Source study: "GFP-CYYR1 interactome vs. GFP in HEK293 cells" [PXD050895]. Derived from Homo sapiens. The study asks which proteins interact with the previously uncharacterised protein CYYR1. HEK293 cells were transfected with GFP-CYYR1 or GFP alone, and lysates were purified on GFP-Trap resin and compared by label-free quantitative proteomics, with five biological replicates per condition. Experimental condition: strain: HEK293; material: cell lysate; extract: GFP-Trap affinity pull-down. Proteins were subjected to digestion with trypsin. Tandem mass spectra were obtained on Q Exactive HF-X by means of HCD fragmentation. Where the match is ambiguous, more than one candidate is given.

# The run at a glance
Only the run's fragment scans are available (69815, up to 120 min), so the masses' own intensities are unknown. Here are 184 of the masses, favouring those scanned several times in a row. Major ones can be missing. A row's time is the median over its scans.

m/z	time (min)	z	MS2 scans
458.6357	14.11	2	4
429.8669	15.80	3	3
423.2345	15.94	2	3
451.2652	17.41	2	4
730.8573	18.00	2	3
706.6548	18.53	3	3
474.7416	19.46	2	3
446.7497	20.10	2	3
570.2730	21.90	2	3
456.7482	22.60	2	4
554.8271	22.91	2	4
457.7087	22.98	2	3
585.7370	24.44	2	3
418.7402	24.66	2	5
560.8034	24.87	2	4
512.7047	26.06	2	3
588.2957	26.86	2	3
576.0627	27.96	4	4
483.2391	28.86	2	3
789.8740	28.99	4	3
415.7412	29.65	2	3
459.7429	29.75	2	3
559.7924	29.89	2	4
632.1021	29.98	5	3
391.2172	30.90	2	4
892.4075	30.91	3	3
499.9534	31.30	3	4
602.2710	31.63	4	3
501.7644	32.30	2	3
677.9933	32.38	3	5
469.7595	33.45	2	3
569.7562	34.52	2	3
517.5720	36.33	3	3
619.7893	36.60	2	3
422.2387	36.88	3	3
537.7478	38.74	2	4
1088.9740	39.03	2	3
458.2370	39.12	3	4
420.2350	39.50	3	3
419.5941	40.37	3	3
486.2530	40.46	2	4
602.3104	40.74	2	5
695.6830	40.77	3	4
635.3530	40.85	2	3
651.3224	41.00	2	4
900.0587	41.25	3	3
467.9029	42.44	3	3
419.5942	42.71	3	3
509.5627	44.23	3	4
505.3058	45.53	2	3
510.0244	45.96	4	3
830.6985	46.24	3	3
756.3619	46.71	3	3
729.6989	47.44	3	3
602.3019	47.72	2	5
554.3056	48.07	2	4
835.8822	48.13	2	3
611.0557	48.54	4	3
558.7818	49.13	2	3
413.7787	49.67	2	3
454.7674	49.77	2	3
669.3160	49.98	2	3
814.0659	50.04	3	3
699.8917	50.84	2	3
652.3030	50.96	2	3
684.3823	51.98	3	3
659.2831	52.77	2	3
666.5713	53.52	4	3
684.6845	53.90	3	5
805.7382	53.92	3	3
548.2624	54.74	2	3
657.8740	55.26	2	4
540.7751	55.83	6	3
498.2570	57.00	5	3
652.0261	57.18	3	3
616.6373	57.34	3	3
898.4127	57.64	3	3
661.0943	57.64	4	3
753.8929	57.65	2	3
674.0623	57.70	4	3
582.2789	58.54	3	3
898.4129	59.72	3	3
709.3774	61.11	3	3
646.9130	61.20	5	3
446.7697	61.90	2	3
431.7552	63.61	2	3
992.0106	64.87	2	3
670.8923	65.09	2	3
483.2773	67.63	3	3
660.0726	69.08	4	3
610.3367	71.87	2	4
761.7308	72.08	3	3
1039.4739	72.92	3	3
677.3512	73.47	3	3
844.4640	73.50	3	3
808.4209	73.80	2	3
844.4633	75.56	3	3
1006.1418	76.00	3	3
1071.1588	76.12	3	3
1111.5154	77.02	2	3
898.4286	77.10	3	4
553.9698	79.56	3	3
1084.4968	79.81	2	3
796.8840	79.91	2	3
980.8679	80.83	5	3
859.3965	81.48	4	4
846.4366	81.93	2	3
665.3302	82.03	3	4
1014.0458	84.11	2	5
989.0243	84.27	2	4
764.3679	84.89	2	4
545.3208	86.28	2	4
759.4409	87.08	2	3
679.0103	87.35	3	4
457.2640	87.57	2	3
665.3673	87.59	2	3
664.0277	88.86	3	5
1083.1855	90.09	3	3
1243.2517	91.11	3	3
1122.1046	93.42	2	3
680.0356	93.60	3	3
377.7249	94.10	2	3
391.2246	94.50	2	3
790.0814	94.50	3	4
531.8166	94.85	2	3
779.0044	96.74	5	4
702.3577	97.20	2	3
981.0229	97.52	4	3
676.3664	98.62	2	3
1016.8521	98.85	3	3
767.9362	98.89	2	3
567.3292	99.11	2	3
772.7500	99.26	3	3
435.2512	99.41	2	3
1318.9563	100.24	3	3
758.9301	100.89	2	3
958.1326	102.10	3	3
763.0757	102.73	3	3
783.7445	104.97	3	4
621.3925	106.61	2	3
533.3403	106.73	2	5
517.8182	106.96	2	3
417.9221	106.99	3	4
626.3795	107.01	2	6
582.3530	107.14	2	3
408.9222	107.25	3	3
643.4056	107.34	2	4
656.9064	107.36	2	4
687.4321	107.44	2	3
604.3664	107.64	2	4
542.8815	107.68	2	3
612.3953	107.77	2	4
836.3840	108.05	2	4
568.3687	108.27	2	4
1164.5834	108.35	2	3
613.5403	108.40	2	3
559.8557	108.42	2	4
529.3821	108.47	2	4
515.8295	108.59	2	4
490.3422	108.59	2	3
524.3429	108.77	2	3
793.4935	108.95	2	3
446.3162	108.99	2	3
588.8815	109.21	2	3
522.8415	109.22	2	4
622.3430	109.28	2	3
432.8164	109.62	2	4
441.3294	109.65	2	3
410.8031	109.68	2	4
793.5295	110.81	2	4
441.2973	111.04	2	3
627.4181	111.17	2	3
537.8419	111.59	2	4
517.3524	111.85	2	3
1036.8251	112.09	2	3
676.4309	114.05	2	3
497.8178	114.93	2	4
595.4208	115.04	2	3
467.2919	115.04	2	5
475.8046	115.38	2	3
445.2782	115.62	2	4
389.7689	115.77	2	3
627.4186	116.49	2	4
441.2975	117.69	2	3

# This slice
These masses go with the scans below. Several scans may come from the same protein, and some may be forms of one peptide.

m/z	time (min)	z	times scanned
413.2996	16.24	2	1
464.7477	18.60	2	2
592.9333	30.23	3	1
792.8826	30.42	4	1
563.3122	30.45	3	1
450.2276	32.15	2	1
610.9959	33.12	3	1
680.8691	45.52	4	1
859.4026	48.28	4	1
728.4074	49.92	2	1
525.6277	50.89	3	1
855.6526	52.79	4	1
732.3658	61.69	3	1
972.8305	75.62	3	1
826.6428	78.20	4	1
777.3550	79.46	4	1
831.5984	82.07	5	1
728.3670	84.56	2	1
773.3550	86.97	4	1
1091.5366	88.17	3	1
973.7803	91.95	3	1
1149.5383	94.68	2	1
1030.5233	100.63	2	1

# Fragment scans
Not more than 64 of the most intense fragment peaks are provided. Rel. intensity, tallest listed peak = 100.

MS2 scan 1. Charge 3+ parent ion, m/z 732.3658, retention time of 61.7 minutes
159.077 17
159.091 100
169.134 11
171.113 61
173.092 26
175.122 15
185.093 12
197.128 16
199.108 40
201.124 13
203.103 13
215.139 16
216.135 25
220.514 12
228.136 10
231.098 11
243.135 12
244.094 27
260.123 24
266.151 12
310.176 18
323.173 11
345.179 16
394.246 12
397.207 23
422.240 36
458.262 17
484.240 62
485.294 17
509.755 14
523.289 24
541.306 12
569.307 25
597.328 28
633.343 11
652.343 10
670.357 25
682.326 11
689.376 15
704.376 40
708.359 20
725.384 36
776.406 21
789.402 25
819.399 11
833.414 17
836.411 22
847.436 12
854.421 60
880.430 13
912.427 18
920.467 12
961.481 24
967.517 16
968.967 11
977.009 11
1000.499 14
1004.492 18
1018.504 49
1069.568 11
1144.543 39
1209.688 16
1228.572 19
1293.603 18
Ranked matches:
  SKELTTEIDNN[Ammonia-loss]IEQISSYK, 20%
  SKELTTEIDN[Ammonia-loss]NIEQISSYK, 20%
Source protein: Keratin, type I cytoskeletal 10 (KRT10, P13645) (or a close relative), a common contaminant, if the peptide is right
Ions assigned under the best match: 173.09 [b3²⁺] | 199.11 [y3²⁺] | 216.14 [b2] | 310.18 [y2] | 345.18 [b3] | 397.21 [y3] | 458.26 [b4] | 484.24 [y4] | 541.31 [b5-H2O] | 597.33 [y5] | 708.36 [y6-NH3] | 725.38 [y6] | 789.40 [b7] | 836.41 [y7-H2O] | 854.42 [y7] | 967.52 [y8] | 1000.50 [b9-NH3] | 1228.57 [b11] | 1293.60 [y11]

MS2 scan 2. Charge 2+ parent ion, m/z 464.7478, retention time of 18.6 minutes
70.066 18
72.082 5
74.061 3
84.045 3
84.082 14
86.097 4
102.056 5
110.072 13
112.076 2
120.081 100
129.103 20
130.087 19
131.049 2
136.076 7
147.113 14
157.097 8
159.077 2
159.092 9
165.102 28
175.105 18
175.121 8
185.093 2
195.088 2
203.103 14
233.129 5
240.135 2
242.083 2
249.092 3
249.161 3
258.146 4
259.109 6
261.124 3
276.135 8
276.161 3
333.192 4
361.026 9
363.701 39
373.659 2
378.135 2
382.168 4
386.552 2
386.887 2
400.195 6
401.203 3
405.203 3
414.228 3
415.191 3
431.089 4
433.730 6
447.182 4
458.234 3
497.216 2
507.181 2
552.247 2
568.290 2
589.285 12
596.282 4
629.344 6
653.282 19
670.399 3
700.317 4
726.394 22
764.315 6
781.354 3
Ranked matches:
  TTPYYKR, 95%
Source protein: Pre-mRNA-splicing factor RBM22 (RBM22, Q9NW64)
Ions assigned: 70.07 [immonium P] | 74.06 [a1] | 84.08 [immonium K-NH3] | 136.08 [immonium Y] | 175.11 [a2] | 175.12 [y1] | 185.09 [b2-H2O] | 203.10 [b2] | 363.70 [y5²⁺] | 414.23 [y6²⁺] | 629.34 [y4] | 726.39 [y5]

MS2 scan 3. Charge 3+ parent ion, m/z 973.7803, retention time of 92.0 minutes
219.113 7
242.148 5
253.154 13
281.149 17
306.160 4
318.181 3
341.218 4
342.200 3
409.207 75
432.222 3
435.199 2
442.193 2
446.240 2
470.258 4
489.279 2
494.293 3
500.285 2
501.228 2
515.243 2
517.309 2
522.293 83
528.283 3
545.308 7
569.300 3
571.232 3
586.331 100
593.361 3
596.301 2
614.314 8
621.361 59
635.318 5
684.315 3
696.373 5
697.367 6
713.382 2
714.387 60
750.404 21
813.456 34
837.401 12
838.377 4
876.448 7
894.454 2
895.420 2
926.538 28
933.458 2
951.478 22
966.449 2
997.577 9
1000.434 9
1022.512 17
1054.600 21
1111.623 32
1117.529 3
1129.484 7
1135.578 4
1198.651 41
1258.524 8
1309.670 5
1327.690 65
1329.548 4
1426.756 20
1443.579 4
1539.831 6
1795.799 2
Ranked matches:
  AFVNLPTENELTFNAEEYSDISEMR, 90%
Source protein: Nck-associated protein 1 (NCKAP1, Q9Y2A7)
Ions assigned: 219.11 [b2] | 306.16 [y2] | 318.18 [b3] | 432.22 [b4] | 435.20 [y3] | 517.31 [a5] | 528.28 [b5-NH3] | 545.31 [b5] | 635.32 [y5] | 1000.43 [y8] | 1129.48 [y9] | 1258.52 [y10] | 1329.55 [y11]

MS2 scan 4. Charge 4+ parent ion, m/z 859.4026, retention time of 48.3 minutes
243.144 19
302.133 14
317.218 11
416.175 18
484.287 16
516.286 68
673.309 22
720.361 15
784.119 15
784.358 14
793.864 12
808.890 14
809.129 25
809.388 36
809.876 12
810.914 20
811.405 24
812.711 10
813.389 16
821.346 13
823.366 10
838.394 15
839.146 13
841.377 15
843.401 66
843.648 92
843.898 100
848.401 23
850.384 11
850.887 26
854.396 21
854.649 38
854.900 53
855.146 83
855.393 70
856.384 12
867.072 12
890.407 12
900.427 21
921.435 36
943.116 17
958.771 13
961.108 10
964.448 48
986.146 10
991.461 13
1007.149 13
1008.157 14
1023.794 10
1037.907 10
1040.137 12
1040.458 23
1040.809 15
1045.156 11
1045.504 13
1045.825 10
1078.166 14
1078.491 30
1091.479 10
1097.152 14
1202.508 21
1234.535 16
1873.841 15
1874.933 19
Ranked matches:
  SDVNKEYYTQNMEREISNSDGTRPVGM[Oxidation]LGK, 85%
Source protein: Pre-mRNA-splicing factor RBM22 (RBM22, Q9NW64)
Ions assigned: 302.13 [b3] | 317.22 [y3] | 416.18 [b4] | 484.29 [y10-CH4SO²⁺] | 516.29 [y10²⁺] | 673.31 [b6] | 784.12 [y27⁴⁺] | 808.89 [y28⁴⁺] | 812.71 [y22³⁺] | 843.40 [precursor-CH4SO⁴⁺] | 843.65 [precursor-CH4SO⁴⁺ isotope] | 843.90 [precursor-CH4SO⁴⁺ 2nd isotope] | 854.90 [precursor-H2O⁴⁺] | 855.15 [precursor-NH3⁴⁺] | 855.39 [precursor-NH3⁴⁺ isotope] | 867.07 [y23³⁺] | 921.44 [y24³⁺] | 964.45 [y25³⁺] | 1007.15 [y26³⁺] | 1040.14 [b27³⁺] | 1045.16 [y27³⁺] | 1078.17 [y28³⁺] | 1078.49 [y28³⁺ isotope] | 1202.51 [b20²⁺]

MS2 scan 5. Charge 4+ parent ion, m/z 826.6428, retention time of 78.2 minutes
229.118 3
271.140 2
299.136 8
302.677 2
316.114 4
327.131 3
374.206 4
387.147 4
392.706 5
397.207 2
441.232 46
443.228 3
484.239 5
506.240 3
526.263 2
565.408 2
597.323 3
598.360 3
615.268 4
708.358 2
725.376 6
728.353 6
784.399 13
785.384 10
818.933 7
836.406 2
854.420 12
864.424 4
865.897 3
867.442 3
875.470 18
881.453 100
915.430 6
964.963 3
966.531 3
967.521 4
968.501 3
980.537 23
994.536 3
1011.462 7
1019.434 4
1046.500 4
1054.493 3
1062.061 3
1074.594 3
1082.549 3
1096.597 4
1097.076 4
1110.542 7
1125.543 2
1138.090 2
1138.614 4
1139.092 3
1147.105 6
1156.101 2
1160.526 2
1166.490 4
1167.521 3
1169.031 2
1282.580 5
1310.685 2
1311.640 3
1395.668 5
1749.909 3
Ranked matches:
  DAEAWFNEKSKELTTEIDNN[Deamidated]IEQISSYK, 65%
  DAEAWFNEKSKELTTEIDN[Deamidated]NIEQISSYK, 20%
Source protein: Keratin, type I cytoskeletal 10 (KRT10, P13645) (or a close relative), a common contaminant
Ions assigned under the best match: 316.11 [b3] | 387.15 [b4] | 397.21 [y3] | 484.24 [y4] | 597.32 [y5] | 708.36 [y6-NH3] | 725.38 [y6] | 836.41 [y7-H2O] | 854.42 [y7] | 967.52 [y8] | 1054.49 [b18²⁺] | 1082.55 [y9] | 1160.53 [b20-NH3²⁺] | 1169.03 [b20²⁺]

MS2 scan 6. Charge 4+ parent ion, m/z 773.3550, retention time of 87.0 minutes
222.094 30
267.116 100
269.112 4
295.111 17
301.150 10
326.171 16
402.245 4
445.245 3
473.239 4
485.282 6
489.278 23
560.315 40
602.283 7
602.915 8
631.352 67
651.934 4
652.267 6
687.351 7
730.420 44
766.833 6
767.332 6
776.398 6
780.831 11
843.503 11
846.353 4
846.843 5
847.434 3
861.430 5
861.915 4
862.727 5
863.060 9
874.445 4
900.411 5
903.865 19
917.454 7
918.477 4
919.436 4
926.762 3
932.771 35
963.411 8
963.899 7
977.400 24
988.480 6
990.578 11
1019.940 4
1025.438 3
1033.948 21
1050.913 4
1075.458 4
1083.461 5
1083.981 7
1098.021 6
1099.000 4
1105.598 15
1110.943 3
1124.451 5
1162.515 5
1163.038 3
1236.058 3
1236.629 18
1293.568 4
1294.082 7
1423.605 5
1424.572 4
Ranked matches:
  MYPIDFEKDDDSNFHMDFIVAASNLR, 99%
Source protein: Ubiquitin-like modifier-activating enzyme 1 (UBA1, P22314)
Ions assigned: 267.12 [a2] | 295.11 [b2] | 326.17 [internal PID] | 402.25 [y3] | 473.24 [internal PIDF] | 489.28 [y4] | 560.32 [y5] | 602.28 [internal PIDFE] | 631.35 [y6] | 687.35 [y12²⁺] | 730.42 [y7] | 767.33 [b6] | 843.50 [y8] | 861.43 [y15²⁺] | 862.73 [y22³⁺] | 863.06 [y22³⁺ isotope] | 900.41 [y23³⁺] | 932.77 [y24³⁺] | 990.58 [y9] | 1025.44 [y18-NH3²⁺] | 1033.95 [y18²⁺] | 1050.91 [b17²⁺] | 1098.02 [y19²⁺] | 1105.60 [y10] | 1124.45 [b18²⁺] | 1162.52 [y20²⁺] | 1236.06 [y21²⁺] | 1236.63 [y11] | 1293.57 [y22²⁺]

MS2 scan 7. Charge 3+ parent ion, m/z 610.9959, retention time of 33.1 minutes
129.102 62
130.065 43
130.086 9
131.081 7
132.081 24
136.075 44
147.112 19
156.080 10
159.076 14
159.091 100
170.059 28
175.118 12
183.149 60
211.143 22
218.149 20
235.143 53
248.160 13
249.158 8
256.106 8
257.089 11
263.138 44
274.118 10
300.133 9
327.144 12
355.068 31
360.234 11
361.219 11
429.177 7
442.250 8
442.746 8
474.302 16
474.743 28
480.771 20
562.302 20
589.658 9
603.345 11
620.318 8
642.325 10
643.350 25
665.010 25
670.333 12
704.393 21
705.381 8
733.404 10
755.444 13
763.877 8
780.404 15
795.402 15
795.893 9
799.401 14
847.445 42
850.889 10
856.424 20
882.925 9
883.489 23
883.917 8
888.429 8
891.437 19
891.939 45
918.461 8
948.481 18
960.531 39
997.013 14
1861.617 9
Ranked matches:
  LKERLDQPM[Oxidation]TEIVSR, 90%
Source protein: Ubiquitin-like modifier-activating enzyme 1 (UBA1, P22314)
Ions assigned: 175.12 [y1] | 361.22 [y3] | 442.25 [b7²⁺] | 442.75 [y8-CH4SO²⁺] | 474.30 [y4] | 474.74 [y8²⁺] | 603.35 [y5] | 670.33 [b11-H2O²⁺] | 704.39 [y6] | 755.44 [b6] | 795.40 [y13²⁺] | 948.48 [y8]

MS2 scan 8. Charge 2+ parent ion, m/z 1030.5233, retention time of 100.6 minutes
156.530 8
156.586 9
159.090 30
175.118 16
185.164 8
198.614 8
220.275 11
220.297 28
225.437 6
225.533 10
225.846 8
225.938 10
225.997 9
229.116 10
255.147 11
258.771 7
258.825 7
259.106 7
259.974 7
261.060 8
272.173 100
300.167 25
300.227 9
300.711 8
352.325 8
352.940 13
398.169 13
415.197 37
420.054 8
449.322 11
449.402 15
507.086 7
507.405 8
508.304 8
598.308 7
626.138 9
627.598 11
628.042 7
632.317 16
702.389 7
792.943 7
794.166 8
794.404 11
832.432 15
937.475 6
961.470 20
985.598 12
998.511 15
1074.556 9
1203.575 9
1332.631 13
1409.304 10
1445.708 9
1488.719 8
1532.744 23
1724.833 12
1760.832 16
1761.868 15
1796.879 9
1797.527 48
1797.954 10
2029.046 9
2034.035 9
Ranked matches:
  WIDISLEEIESIDQEIK, 99%
Source protein: Immunoglobulin-binding protein 1 (IGBP1, P78318) (or a close relative)
Ions assigned: 159.09 [immonium W] | 272.17 [a2] | 300.17 [b2] | 415.20 [b3] | 632.32 [y5] | 832.43 [y7] | 937.48 [y16²⁺] | 961.47 [y8] | 1074.56 [y9] | 1332.63 [y11] | 1445.71 [y12] | 1532.74 [y13]

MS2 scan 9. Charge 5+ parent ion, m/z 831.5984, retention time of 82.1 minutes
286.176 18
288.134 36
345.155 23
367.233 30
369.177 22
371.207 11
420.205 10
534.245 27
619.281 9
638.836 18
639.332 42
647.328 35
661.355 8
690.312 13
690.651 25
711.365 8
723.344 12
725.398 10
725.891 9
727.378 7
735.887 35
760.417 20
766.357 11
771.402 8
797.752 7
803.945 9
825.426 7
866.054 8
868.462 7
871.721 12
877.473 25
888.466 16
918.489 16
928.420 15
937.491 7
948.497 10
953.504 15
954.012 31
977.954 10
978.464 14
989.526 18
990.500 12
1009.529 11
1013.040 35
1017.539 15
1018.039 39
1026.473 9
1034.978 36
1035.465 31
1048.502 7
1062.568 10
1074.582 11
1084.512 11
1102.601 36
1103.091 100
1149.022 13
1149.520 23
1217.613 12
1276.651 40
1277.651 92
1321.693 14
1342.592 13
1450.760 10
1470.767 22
Ranked matches:
  NHEEEMKDLRNVSTGDVNVEMNAAPGVDLTQLLNNMR, 90%
Source protein: Keratin, type I cytoskeletal 10 (KRT10, P13645) (or a close relative), a common contaminant
Ions assigned: 369.18 [internal PGVD] | 420.21 [y3] | 534.25 [y4] | 619.28 [b16³⁺] | 647.33 [y5] | 690.31 [b18³⁺] | 690.65 [b18³⁺ isotope] | 723.34 [b19³⁺] | 727.38 [y13-NH3²⁺] | 735.89 [y13²⁺] | 760.42 [y6] | 766.36 [b20³⁺] | 771.40 [y14²⁺] | 871.72 [b23³⁺] | 888.47 [y7] | 928.42 [b16²⁺] | 977.95 [b17²⁺] | 978.46 [b17²⁺ isotope] | 989.53 [y8] | 1026.47 [b18-NH3²⁺] | 1034.98 [b18²⁺] | 1084.51 [b19²⁺] | 1102.60 [y9] | 1149.02 [b20²⁺] | 1149.52 [b20²⁺ isotope] | 1217.61 [y10] | 1342.59 [b24²⁺] | 1470.77 [y13]

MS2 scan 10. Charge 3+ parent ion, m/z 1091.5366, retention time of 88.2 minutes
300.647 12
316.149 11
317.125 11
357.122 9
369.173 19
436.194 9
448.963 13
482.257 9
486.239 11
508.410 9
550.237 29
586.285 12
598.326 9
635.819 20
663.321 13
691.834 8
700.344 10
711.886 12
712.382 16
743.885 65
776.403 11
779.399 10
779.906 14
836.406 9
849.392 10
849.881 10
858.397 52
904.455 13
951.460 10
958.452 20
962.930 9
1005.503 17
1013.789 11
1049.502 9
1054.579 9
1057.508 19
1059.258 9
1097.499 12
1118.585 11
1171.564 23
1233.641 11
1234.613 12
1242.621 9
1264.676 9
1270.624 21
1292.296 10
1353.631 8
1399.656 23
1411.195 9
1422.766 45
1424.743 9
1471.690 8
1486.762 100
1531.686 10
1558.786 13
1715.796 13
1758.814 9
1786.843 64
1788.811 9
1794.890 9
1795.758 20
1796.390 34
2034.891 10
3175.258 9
Ranked matches:
  DLRNVSTGDVNVEMNAAPGVDLTQLLNNM[Oxidation]R, 99%
Source protein: Keratin, type I cytoskeletal 10 (KRT10, P13645) (or a close relative), a common contaminant
Ions assigned: 317.13 [internal MNA] | 369.17 [internal PGVD] | 436.19 [y3] | 482.26 [internal PGVDL] | 486.24 [y4-CH4SO] | 550.24 [y4] | 586.29 [b11²⁺] | 598.33 [b5] | 635.82 [b12²⁺] | 663.32 [y5] | 691.83 [b13-NH3²⁺] | 700.34 [b13²⁺] | 711.89 [y13-CH4SO²⁺] | 712.38 [y13-CH4SO²⁺ isotope] | 743.89 [y13²⁺] | 776.40 [y6] | 779.40 [y14²⁺] | 779.91 [y14²⁺ isotope] | 849.39 [b16-H2O²⁺] | 849.88 [b16-NH3²⁺] | 858.40 [b16²⁺] | 904.46 [y7] | 958.45 [b9] | 1005.50 [y8] | 1057.51 [b10] | 1118.59 [y9] | 1171.56 [b11] | 1233.64 [y10] | 1270.62 [b12] | 1399.66 [b13] | 1422.77 [y13-CH4SO] | 1486.76 [y13] | 1715.80 [b16] | 1786.84 [b17]

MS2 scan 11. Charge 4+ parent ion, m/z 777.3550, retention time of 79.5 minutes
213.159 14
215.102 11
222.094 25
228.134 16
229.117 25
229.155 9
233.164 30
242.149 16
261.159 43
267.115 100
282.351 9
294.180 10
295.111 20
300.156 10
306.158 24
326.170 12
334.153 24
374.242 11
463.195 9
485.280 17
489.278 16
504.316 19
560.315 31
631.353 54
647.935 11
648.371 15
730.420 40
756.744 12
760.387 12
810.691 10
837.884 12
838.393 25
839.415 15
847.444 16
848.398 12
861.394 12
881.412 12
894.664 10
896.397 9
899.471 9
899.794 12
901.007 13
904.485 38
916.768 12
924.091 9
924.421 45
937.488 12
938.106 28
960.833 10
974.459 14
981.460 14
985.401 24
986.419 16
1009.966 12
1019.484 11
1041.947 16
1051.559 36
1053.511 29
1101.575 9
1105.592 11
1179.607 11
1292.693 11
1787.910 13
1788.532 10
Relative to scan 6, the neutral mass is about 16.00 Da heavier. The peaks in common include that scan's b2, y4, y5, y6, y7 and y10. Moved by the same mass, divided by the ion's charge: scan 6's y24³⁺ to 938.11.
Ranked matches:
  MYPIDFEKDDDSNFHM[Oxidation]DFIVAASNLR, 90%
Source protein: Ubiquitin-like modifier-activating enzyme 1 (UBA1, P22314)
Ions assigned: 242.15 [internal VAA] | 267.12 [a2] | 295.11 [b2] | 326.17 [internal PID] | 489.28 [y4] | 560.32 [y5] | 631.35 [y6] | 730.42 [y7] | 896.40 [b7] | 938.11 [y24³⁺] | 1105.59 [y10]

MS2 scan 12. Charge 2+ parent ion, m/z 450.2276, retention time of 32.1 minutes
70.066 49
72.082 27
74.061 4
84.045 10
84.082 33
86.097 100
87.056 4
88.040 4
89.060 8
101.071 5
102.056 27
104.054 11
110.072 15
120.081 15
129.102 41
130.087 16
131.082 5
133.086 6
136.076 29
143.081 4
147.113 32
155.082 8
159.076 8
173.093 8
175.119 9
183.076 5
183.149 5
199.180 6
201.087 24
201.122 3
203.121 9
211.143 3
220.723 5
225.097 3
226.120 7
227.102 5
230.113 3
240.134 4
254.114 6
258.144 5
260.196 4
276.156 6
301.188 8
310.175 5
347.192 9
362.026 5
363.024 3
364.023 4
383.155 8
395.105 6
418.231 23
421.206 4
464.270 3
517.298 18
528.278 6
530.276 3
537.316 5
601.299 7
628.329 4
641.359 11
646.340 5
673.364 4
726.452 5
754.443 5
Ranked matches:
  [Gln->pyro-Glu]-QAAEVAAEK, 99%
Source protein: Pre-mRNA-splicing factor RBM22 (RBM22, Q9NW64)
Ions assigned: 72.08 [immonium V] | 84.05 [a1] | 84.08 [immonium K-NH3] | 101.07 [immonium Q] | 102.06 [immonium E] | 129.10 [y1-H2O] | 130.09 [y1-NH3] | 147.11 [y1] | 155.08 [a2] | 183.08 [b2] | 226.12 [a3] | 254.11 [b3] | 258.14 [y2-H2O] | 276.16 [y2] | 347.19 [y3] | 383.16 [b4] | 418.23 [y4] | 517.30 [y5] | 628.33 [y6-H2O] | 646.34 [y6]

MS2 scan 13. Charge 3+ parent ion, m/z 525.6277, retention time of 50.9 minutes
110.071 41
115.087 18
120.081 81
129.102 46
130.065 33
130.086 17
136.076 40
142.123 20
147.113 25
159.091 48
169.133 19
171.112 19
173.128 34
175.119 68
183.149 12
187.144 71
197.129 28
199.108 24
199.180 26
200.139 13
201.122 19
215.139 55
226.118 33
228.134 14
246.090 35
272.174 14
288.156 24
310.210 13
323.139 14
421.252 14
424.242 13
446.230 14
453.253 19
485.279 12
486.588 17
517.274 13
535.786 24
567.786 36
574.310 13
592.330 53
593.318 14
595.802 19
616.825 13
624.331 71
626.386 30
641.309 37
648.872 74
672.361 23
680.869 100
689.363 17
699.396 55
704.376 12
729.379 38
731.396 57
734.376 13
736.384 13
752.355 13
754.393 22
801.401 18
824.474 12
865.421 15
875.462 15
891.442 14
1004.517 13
Ranked matches:
  LTILNDRGVGM[Oxidation]LTR, 99%
Source protein: Nck-associated protein 1 (NCKAP1, Q9Y2A7)
Ions assigned: 175.12 [y1] | 187.14 [a2] | 197.13 [b2-H2O] | 215.14 [b2] | 288.16 [y5-H2O²⁺] | 310.21 [b3-H2O] | 421.25 [y8-CH4SO²⁺] | 453.25 [y8²⁺] | 535.79 [y10-CH4SO²⁺] | 567.79 [y10²⁺] | 592.33 [y11-CH4SO²⁺] | 624.33 [y11²⁺] | 648.87 [y12-CH4SO²⁺] | 672.36 [y12-NH3²⁺] | 680.87 [y12²⁺] | 699.40 [y13-CH4SO²⁺] | 731.40 [y13²⁺]

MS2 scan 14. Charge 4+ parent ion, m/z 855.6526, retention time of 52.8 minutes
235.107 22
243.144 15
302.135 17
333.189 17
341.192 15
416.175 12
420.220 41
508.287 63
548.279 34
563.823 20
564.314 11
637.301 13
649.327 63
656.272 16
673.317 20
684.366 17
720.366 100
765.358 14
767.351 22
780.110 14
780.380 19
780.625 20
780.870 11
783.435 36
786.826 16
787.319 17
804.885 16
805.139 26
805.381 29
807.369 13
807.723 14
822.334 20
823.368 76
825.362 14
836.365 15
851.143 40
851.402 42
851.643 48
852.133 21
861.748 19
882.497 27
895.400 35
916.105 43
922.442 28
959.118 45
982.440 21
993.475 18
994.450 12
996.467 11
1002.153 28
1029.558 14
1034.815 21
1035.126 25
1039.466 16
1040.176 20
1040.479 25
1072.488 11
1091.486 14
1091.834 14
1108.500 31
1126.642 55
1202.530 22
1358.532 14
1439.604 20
Ranked matches: none found

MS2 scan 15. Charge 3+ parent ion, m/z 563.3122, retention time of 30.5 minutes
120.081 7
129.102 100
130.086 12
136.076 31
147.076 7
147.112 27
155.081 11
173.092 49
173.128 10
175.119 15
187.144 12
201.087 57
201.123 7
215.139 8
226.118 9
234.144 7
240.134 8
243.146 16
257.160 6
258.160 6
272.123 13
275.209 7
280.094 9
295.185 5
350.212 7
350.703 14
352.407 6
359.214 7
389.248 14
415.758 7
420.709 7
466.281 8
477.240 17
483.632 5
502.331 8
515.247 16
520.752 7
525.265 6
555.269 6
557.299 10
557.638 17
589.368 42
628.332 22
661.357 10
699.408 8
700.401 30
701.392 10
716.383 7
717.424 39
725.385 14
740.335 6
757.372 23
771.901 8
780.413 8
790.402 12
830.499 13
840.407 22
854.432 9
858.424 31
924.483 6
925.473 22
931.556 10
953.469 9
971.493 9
Ranked matches:
  KQEELETLQSINKK, 99%
Source protein: Calcium-binding and coiled-coil domain-containing protein 2 (CALCOCO2, Q13137)
Ions assigned: 120.08 [b2-H2O²⁺] | 129.10 [y1-H2O] | 130.09 [y1-NH3] | 147.11 [y1] | 173.13 [internal SI-CO] | 187.14 [internal TL-CO] | 201.12 [internal SI] | 215.14 [internal TL] | 240.13 [b2-NH3] | 243.15 [internal NK] | 257.16 [b2] | 275.21 [y2] | 295.19 [y5²⁺] | 350.21 [y6-H2O²⁺] | 350.70 [y6-NH3²⁺] | 359.21 [y6²⁺] | 389.25 [y3] | 415.76 [y7²⁺] | 420.71 [b7-H2O²⁺] | 466.28 [y8²⁺] | 502.33 [y4] | 515.25 [b4] | 557.30 [precursor-H2O³⁺] | 557.64 [precursor-NH3³⁺] | 589.37 [y5] | 628.33 [b5] | 699.41 [y6-H2O] | 700.40 [y6-NH3] | 716.38 [y12²⁺] | 717.42 [y6] | 740.34 [b6-NH3] | 757.37 [b6] | 771.90 [y13-NH3²⁺] | 780.41 [y13²⁺] | 830.50 [y7] | 840.41 [b7-H2O] | 858.42 [b7] | 931.56 [y8] | 971.49 [b8]

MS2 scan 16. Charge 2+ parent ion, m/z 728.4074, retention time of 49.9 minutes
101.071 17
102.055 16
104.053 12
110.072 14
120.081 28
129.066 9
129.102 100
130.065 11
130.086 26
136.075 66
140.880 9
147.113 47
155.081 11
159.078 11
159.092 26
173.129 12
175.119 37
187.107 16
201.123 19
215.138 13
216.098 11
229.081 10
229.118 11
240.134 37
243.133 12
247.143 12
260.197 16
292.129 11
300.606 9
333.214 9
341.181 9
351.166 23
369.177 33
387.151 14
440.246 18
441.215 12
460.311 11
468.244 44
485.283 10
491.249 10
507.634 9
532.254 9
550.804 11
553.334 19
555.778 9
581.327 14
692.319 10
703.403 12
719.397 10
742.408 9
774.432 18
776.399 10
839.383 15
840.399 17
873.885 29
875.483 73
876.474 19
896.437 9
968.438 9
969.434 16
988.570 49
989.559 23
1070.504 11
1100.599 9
Ranked matches:
  [Gln->pyro-Glu]-QKEVITAQDTVIK, 99%
Source protein: Structural maintenance of chromosomes protein 2 (SMC2, O95347)
Ions assigned: 101.07 [immonium Q] | 102.06 [immonium E] | 129.10 [y1-H2O] | 130.09 [y1-NH3] | 147.11 [y1] | 240.13 [b2] | 260.20 [y2] | 341.18 [a3] | 351.17 [b3-H2O] | 369.18 [b3] | 440.25 [a4] | 460.31 [y4] | 468.24 [b4] | 553.33 [a5] | 581.33 [b5] | 703.40 [y6] | 719.40 [precursor-H2O²⁺] | 774.43 [y7] | 875.48 [y8] | 988.57 [y9]

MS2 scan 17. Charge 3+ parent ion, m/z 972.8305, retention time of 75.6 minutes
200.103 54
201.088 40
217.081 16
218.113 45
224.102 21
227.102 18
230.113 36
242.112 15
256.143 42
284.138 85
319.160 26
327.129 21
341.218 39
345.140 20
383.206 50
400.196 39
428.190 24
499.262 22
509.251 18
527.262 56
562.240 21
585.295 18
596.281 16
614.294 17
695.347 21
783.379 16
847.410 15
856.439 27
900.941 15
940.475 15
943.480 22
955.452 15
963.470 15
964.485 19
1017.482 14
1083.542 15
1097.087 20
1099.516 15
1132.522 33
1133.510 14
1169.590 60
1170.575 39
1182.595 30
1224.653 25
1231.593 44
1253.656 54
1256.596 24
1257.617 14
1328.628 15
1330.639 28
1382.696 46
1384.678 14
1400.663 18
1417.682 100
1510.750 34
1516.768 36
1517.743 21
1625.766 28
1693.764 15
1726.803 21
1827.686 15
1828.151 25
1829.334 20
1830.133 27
Ranked matches: no confident match
Some peaks fit a peptide that may have been co-isolated: GSPWVSVVDRVAEQDTQA [z=2] - 218.11 [y2] | 242.11 [b3] | 319.16 [y3] | 428.19 [b4] | 527.26 [b5] | 614.29 [b6] | 1132.52 [y10] | 1231.59 [y11] | 1253.66 [b12] | 1516.77 [y14]

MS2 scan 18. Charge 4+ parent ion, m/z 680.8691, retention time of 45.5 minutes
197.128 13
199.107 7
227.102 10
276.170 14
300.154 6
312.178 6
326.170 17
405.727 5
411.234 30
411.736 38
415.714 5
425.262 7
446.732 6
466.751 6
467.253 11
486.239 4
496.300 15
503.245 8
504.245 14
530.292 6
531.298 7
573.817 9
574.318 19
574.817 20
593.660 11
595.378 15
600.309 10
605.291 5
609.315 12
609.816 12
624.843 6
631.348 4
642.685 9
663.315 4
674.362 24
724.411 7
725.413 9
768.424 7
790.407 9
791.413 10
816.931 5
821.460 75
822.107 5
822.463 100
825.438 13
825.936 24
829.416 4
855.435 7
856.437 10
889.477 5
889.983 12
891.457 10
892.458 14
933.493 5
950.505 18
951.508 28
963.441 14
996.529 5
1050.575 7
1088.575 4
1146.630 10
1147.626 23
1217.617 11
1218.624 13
Ranked matches:
  NYIPSFVLHNLSSIWKPSFTNKK, 60%
Source protein: Isoform 3 of NEDD4-binding protein 2-like 2 (N4BP2L2, Q92802-3), if the peptide is right
Ions assigned: 411.23 [y7²⁺] | 724.41 [y6] | 768.42 [y13²⁺] | 816.93 [y14-NH3²⁺] | 821.46 [y7] | 825.44 [y14²⁺] | 825.94 [y14²⁺ isotope] | 950.51 [b16²⁺]

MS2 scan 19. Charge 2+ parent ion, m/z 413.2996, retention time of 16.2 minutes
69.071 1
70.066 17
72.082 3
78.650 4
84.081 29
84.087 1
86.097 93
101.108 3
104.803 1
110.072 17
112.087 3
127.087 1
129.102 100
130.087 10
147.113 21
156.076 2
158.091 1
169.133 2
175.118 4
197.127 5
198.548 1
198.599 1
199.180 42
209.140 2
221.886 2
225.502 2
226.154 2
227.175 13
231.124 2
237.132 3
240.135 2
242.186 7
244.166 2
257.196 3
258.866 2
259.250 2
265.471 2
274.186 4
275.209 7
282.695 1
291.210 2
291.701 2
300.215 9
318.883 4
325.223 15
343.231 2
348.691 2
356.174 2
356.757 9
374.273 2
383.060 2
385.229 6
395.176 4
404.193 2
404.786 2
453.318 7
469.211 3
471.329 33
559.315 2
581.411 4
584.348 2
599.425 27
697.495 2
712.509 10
Ranked matches:
  ILKPVKK, 95%
Source protein: Casein kinase II subunit alpha' (CSNK2A2, P19784) (or a close relative)
Ions assigned: 70.07 [immonium P] | 72.08 [immonium V] | 84.08 [immonium K-NH3] | 86.10 [immonium L/I] | 101.11 [immonium K] | 129.10 [y1-H2O] | 130.09 [y1-NH3] | 147.11 [y1] | 169.13 [internal PV-CO] | 197.13 [internal PV] | 199.18 [a2] | 226.15 [internal KP] | 227.18 [b2] | 242.19 [internal LK] | 257.20 [y2-H2O] | 275.21 [y2] | 291.70 [y5-NH3²⁺] | 300.22 [y5²⁺] | 325.22 [internal KPV] | 356.76 [y6²⁺] | 374.27 [y3] | 404.79 [precursor-NH3²⁺] | 453.32 [y4-H2O] | 471.33 [y4] | 599.43 [y5] | 712.51 [y6]

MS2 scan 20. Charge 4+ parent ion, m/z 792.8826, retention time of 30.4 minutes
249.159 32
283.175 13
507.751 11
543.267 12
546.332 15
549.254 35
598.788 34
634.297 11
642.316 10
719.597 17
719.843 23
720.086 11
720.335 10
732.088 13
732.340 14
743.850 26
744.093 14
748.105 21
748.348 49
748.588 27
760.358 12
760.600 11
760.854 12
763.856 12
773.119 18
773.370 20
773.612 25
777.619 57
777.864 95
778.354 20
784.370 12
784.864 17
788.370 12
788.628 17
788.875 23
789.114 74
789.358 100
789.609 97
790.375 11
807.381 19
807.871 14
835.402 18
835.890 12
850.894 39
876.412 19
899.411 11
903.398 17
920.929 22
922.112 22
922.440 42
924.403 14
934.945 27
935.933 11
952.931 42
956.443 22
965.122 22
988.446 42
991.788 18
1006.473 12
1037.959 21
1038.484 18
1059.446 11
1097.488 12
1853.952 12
Ranked matches:
  YIQHMEQELKAQGQEQEQERQHATTK, 60%
Source protein: E3 ubiquitin-protein ligase RNF25 (RNF25, Q96BH1), if the peptide is right
Ions assigned: 249.16 [a2] | 642.32 [b10-NH3²⁺] | 788.37 [precursor-H2O⁴⁺] | 788.63 [precursor-NH3⁴⁺] | 788.88 [precursor-NH3⁴⁺ isotope] | 835.40 [y14²⁺] | 876.41 [y22³⁺] | 899.41 [y15²⁺] | 922.11 [y23³⁺] | 922.44 [y23³⁺ isotope] | 934.95 [y16²⁺] | 1059.45 [b8]

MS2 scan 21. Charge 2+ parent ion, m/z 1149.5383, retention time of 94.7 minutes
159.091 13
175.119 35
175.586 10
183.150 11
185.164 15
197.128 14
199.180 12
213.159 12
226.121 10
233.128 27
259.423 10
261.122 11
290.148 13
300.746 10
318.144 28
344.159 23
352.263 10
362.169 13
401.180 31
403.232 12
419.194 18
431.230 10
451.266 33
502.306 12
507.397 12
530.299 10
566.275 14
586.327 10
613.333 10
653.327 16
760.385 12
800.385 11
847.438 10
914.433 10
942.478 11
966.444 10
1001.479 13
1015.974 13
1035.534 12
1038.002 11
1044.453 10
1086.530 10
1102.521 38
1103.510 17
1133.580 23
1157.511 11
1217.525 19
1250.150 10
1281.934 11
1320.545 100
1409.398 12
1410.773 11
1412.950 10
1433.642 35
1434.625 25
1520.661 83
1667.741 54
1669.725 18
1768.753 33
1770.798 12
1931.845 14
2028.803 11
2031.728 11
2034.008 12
Ranked matches:
  VLGPYTFSICDTSNFSDYIR, 99%
Source protein: Ubiquitin-like modifier-activating enzyme 1 (UBA1, P22314)
Ions assigned: 175.12 [y1] | 185.16 [a2] | 213.16 [b2] | 233.13 [internal PY-CO] | 261.12 [internal PY] | 318.14 [internal GPY] | 344.16 [internal PYT-H2O] | 362.17 [internal PYT] | 419.19 [internal GPYT] | 431.23 [internal LGPY] | 451.27 [y3] | 530.30 [b5] | 613.33 [b6-H2O] | 653.33 [y5] | 800.39 [y6] | 847.44 [b8-H2O] | 914.43 [y7] | 966.44 [y16²⁺] | 1001.48 [y8] | 1102.52 [y9] | 1217.53 [y10] | 1320.55 [y11] | 1433.64 [y12] | 1520.66 [y13] | 1667.74 [y14] | 1768.75 [y15] | 1931.85 [y16]

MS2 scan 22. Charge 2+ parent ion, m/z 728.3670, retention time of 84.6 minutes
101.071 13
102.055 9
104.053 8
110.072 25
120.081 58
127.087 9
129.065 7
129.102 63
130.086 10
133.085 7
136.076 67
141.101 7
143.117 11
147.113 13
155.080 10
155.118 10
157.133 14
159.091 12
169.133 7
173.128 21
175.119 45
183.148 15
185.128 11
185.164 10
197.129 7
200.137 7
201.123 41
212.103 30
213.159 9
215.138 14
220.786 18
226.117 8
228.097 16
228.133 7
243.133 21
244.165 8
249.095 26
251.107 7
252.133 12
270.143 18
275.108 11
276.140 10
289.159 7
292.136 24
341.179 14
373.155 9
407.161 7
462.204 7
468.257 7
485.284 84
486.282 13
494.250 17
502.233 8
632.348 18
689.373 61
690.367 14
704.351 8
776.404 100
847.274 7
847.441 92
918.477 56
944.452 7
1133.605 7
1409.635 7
Ranked matches: not identified

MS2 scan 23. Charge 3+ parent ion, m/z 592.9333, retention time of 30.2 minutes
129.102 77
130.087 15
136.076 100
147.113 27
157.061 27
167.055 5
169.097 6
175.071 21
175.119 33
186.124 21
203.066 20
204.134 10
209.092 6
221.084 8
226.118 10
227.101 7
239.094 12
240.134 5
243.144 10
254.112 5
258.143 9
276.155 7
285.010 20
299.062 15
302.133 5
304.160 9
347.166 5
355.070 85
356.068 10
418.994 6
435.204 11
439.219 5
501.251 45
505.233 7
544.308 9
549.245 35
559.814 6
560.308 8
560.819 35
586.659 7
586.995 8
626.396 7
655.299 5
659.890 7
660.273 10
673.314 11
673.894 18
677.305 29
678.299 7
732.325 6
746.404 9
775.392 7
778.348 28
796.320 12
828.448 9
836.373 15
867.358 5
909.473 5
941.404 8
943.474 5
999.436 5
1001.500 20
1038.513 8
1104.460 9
Ranked matches:
  SDVNKEYYTQNMER, 99%
Source protein: Pre-mRNA-splicing factor RBM22 (RBM22, Q9NW64)
Ions assigned: 136.08 [immonium Y] | 175.07 [a2] | 175.12 [y1] | 203.07 [b2] | 302.13 [b3] | 304.16 [y2] | 435.20 [y3] | 549.25 [y4] | 655.30 [b6-H2O] | 660.27 [y5-NH3] | 673.31 [b6] | 677.31 [y5] | 778.35 [y6] | 836.37 [b7] | 941.40 [y7] | 999.44 [b8] | 1104.46 [y8]

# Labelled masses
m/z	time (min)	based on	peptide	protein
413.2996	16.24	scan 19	ILKPVKK	CSNK2A2 (or a close relative)
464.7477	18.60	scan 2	TTPYYKR	RBM22
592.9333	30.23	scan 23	SDVNKEYYTQNMER	RBM22
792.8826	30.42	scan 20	YIQHMEQELKAQGQEQEQERQHATTK (uncertain)	RNF25, if the peptide is right
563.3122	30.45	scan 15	KQEELETLQSINKK	CALCOCO2
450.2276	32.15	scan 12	[Gln->pyro-Glu]-QAAEVAAEK	RBM22
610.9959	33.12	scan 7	LKERLDQPM[Oxidation]TEIVSR	UBA1
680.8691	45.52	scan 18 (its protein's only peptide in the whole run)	NYIPSFVLHNLSSIWKPSFTNKK (uncertain)	N4BP2L2, if the peptide is right (rests on one peptide)
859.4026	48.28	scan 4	SDVNKEYYTQNMEREISNSDGTRPVGM[Oxidation]LGK	RBM22
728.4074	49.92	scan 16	[Gln->pyro-Glu]-QKEVITAQDTVIK	SMC2
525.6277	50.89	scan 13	LTILNDRGVGM[Oxidation]LTR	NCKAP1
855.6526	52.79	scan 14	no label	-
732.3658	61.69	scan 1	SKELTTEIDNN[Ammonia-loss]IEQISSYK (only a guess)	KRT10 (or a close relative), a contaminant, if the peptide is right
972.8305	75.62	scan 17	no label	-
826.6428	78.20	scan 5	DAEAWFNEKSKELTTEIDNN[Deamidated]IEQISSYK (site uncertain)	KRT10 (or a close relative), a contaminant
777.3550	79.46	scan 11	MYPIDFEKDDDSNFHM[Oxidation]DFIVAASNLR	UBA1
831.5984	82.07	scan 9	NHEEEMKDLRNVSTGDVNVEMNAAPGVDLTQLLNNMR	KRT10 (or a close relative), a contaminant
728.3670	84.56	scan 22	no label	-
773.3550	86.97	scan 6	MYPIDFEKDDDSNFHMDFIVAASNLR	UBA1
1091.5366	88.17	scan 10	DLRNVSTGDVNVEMNAAPGVDLTQLLNNM[Oxidation]R	KRT10 (or a close relative), a contaminant
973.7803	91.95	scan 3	AFVNLPTENELTFNAEEYSDISEMR	NCKAP1
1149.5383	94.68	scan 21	VLGPYTFSICDTSNFSDYIR	UBA1
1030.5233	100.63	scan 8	WIDISLEEIESIDQEIK	IGBP1 (or a close relative)

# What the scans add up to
- Scans 2, 4, 12 and 23: 4 peptides of Pre-mRNA-splicing factor RBM22 (RBM22, Q9NW64). These scans cover residues 110-139, 153-159 and 278-286 of its 420 residues.
- Scans 3 and 13: 2 peptides of Nck-associated protein 1 (NCKAP1, Q9Y2A7). These scans cover residues 17-30 and 813-837 of its 1128 residues.
- Scans 5, 9 and 10: 3 peptides of Keratin, type I cytoskeletal 10 (KRT10, P13645), a common contaminant. These scans cover residues 286-322 and 335-362 of its 584 residues. Scan 1 may belong here too.
- Scans 6, 7, 11 and 21: 3 peptides of Ubiquitin-like modifier-activating enzyme 1 (UBA1, P22314). These scans cover residues 269-288, 844-869 and 1007-1021 of its 1058 residues.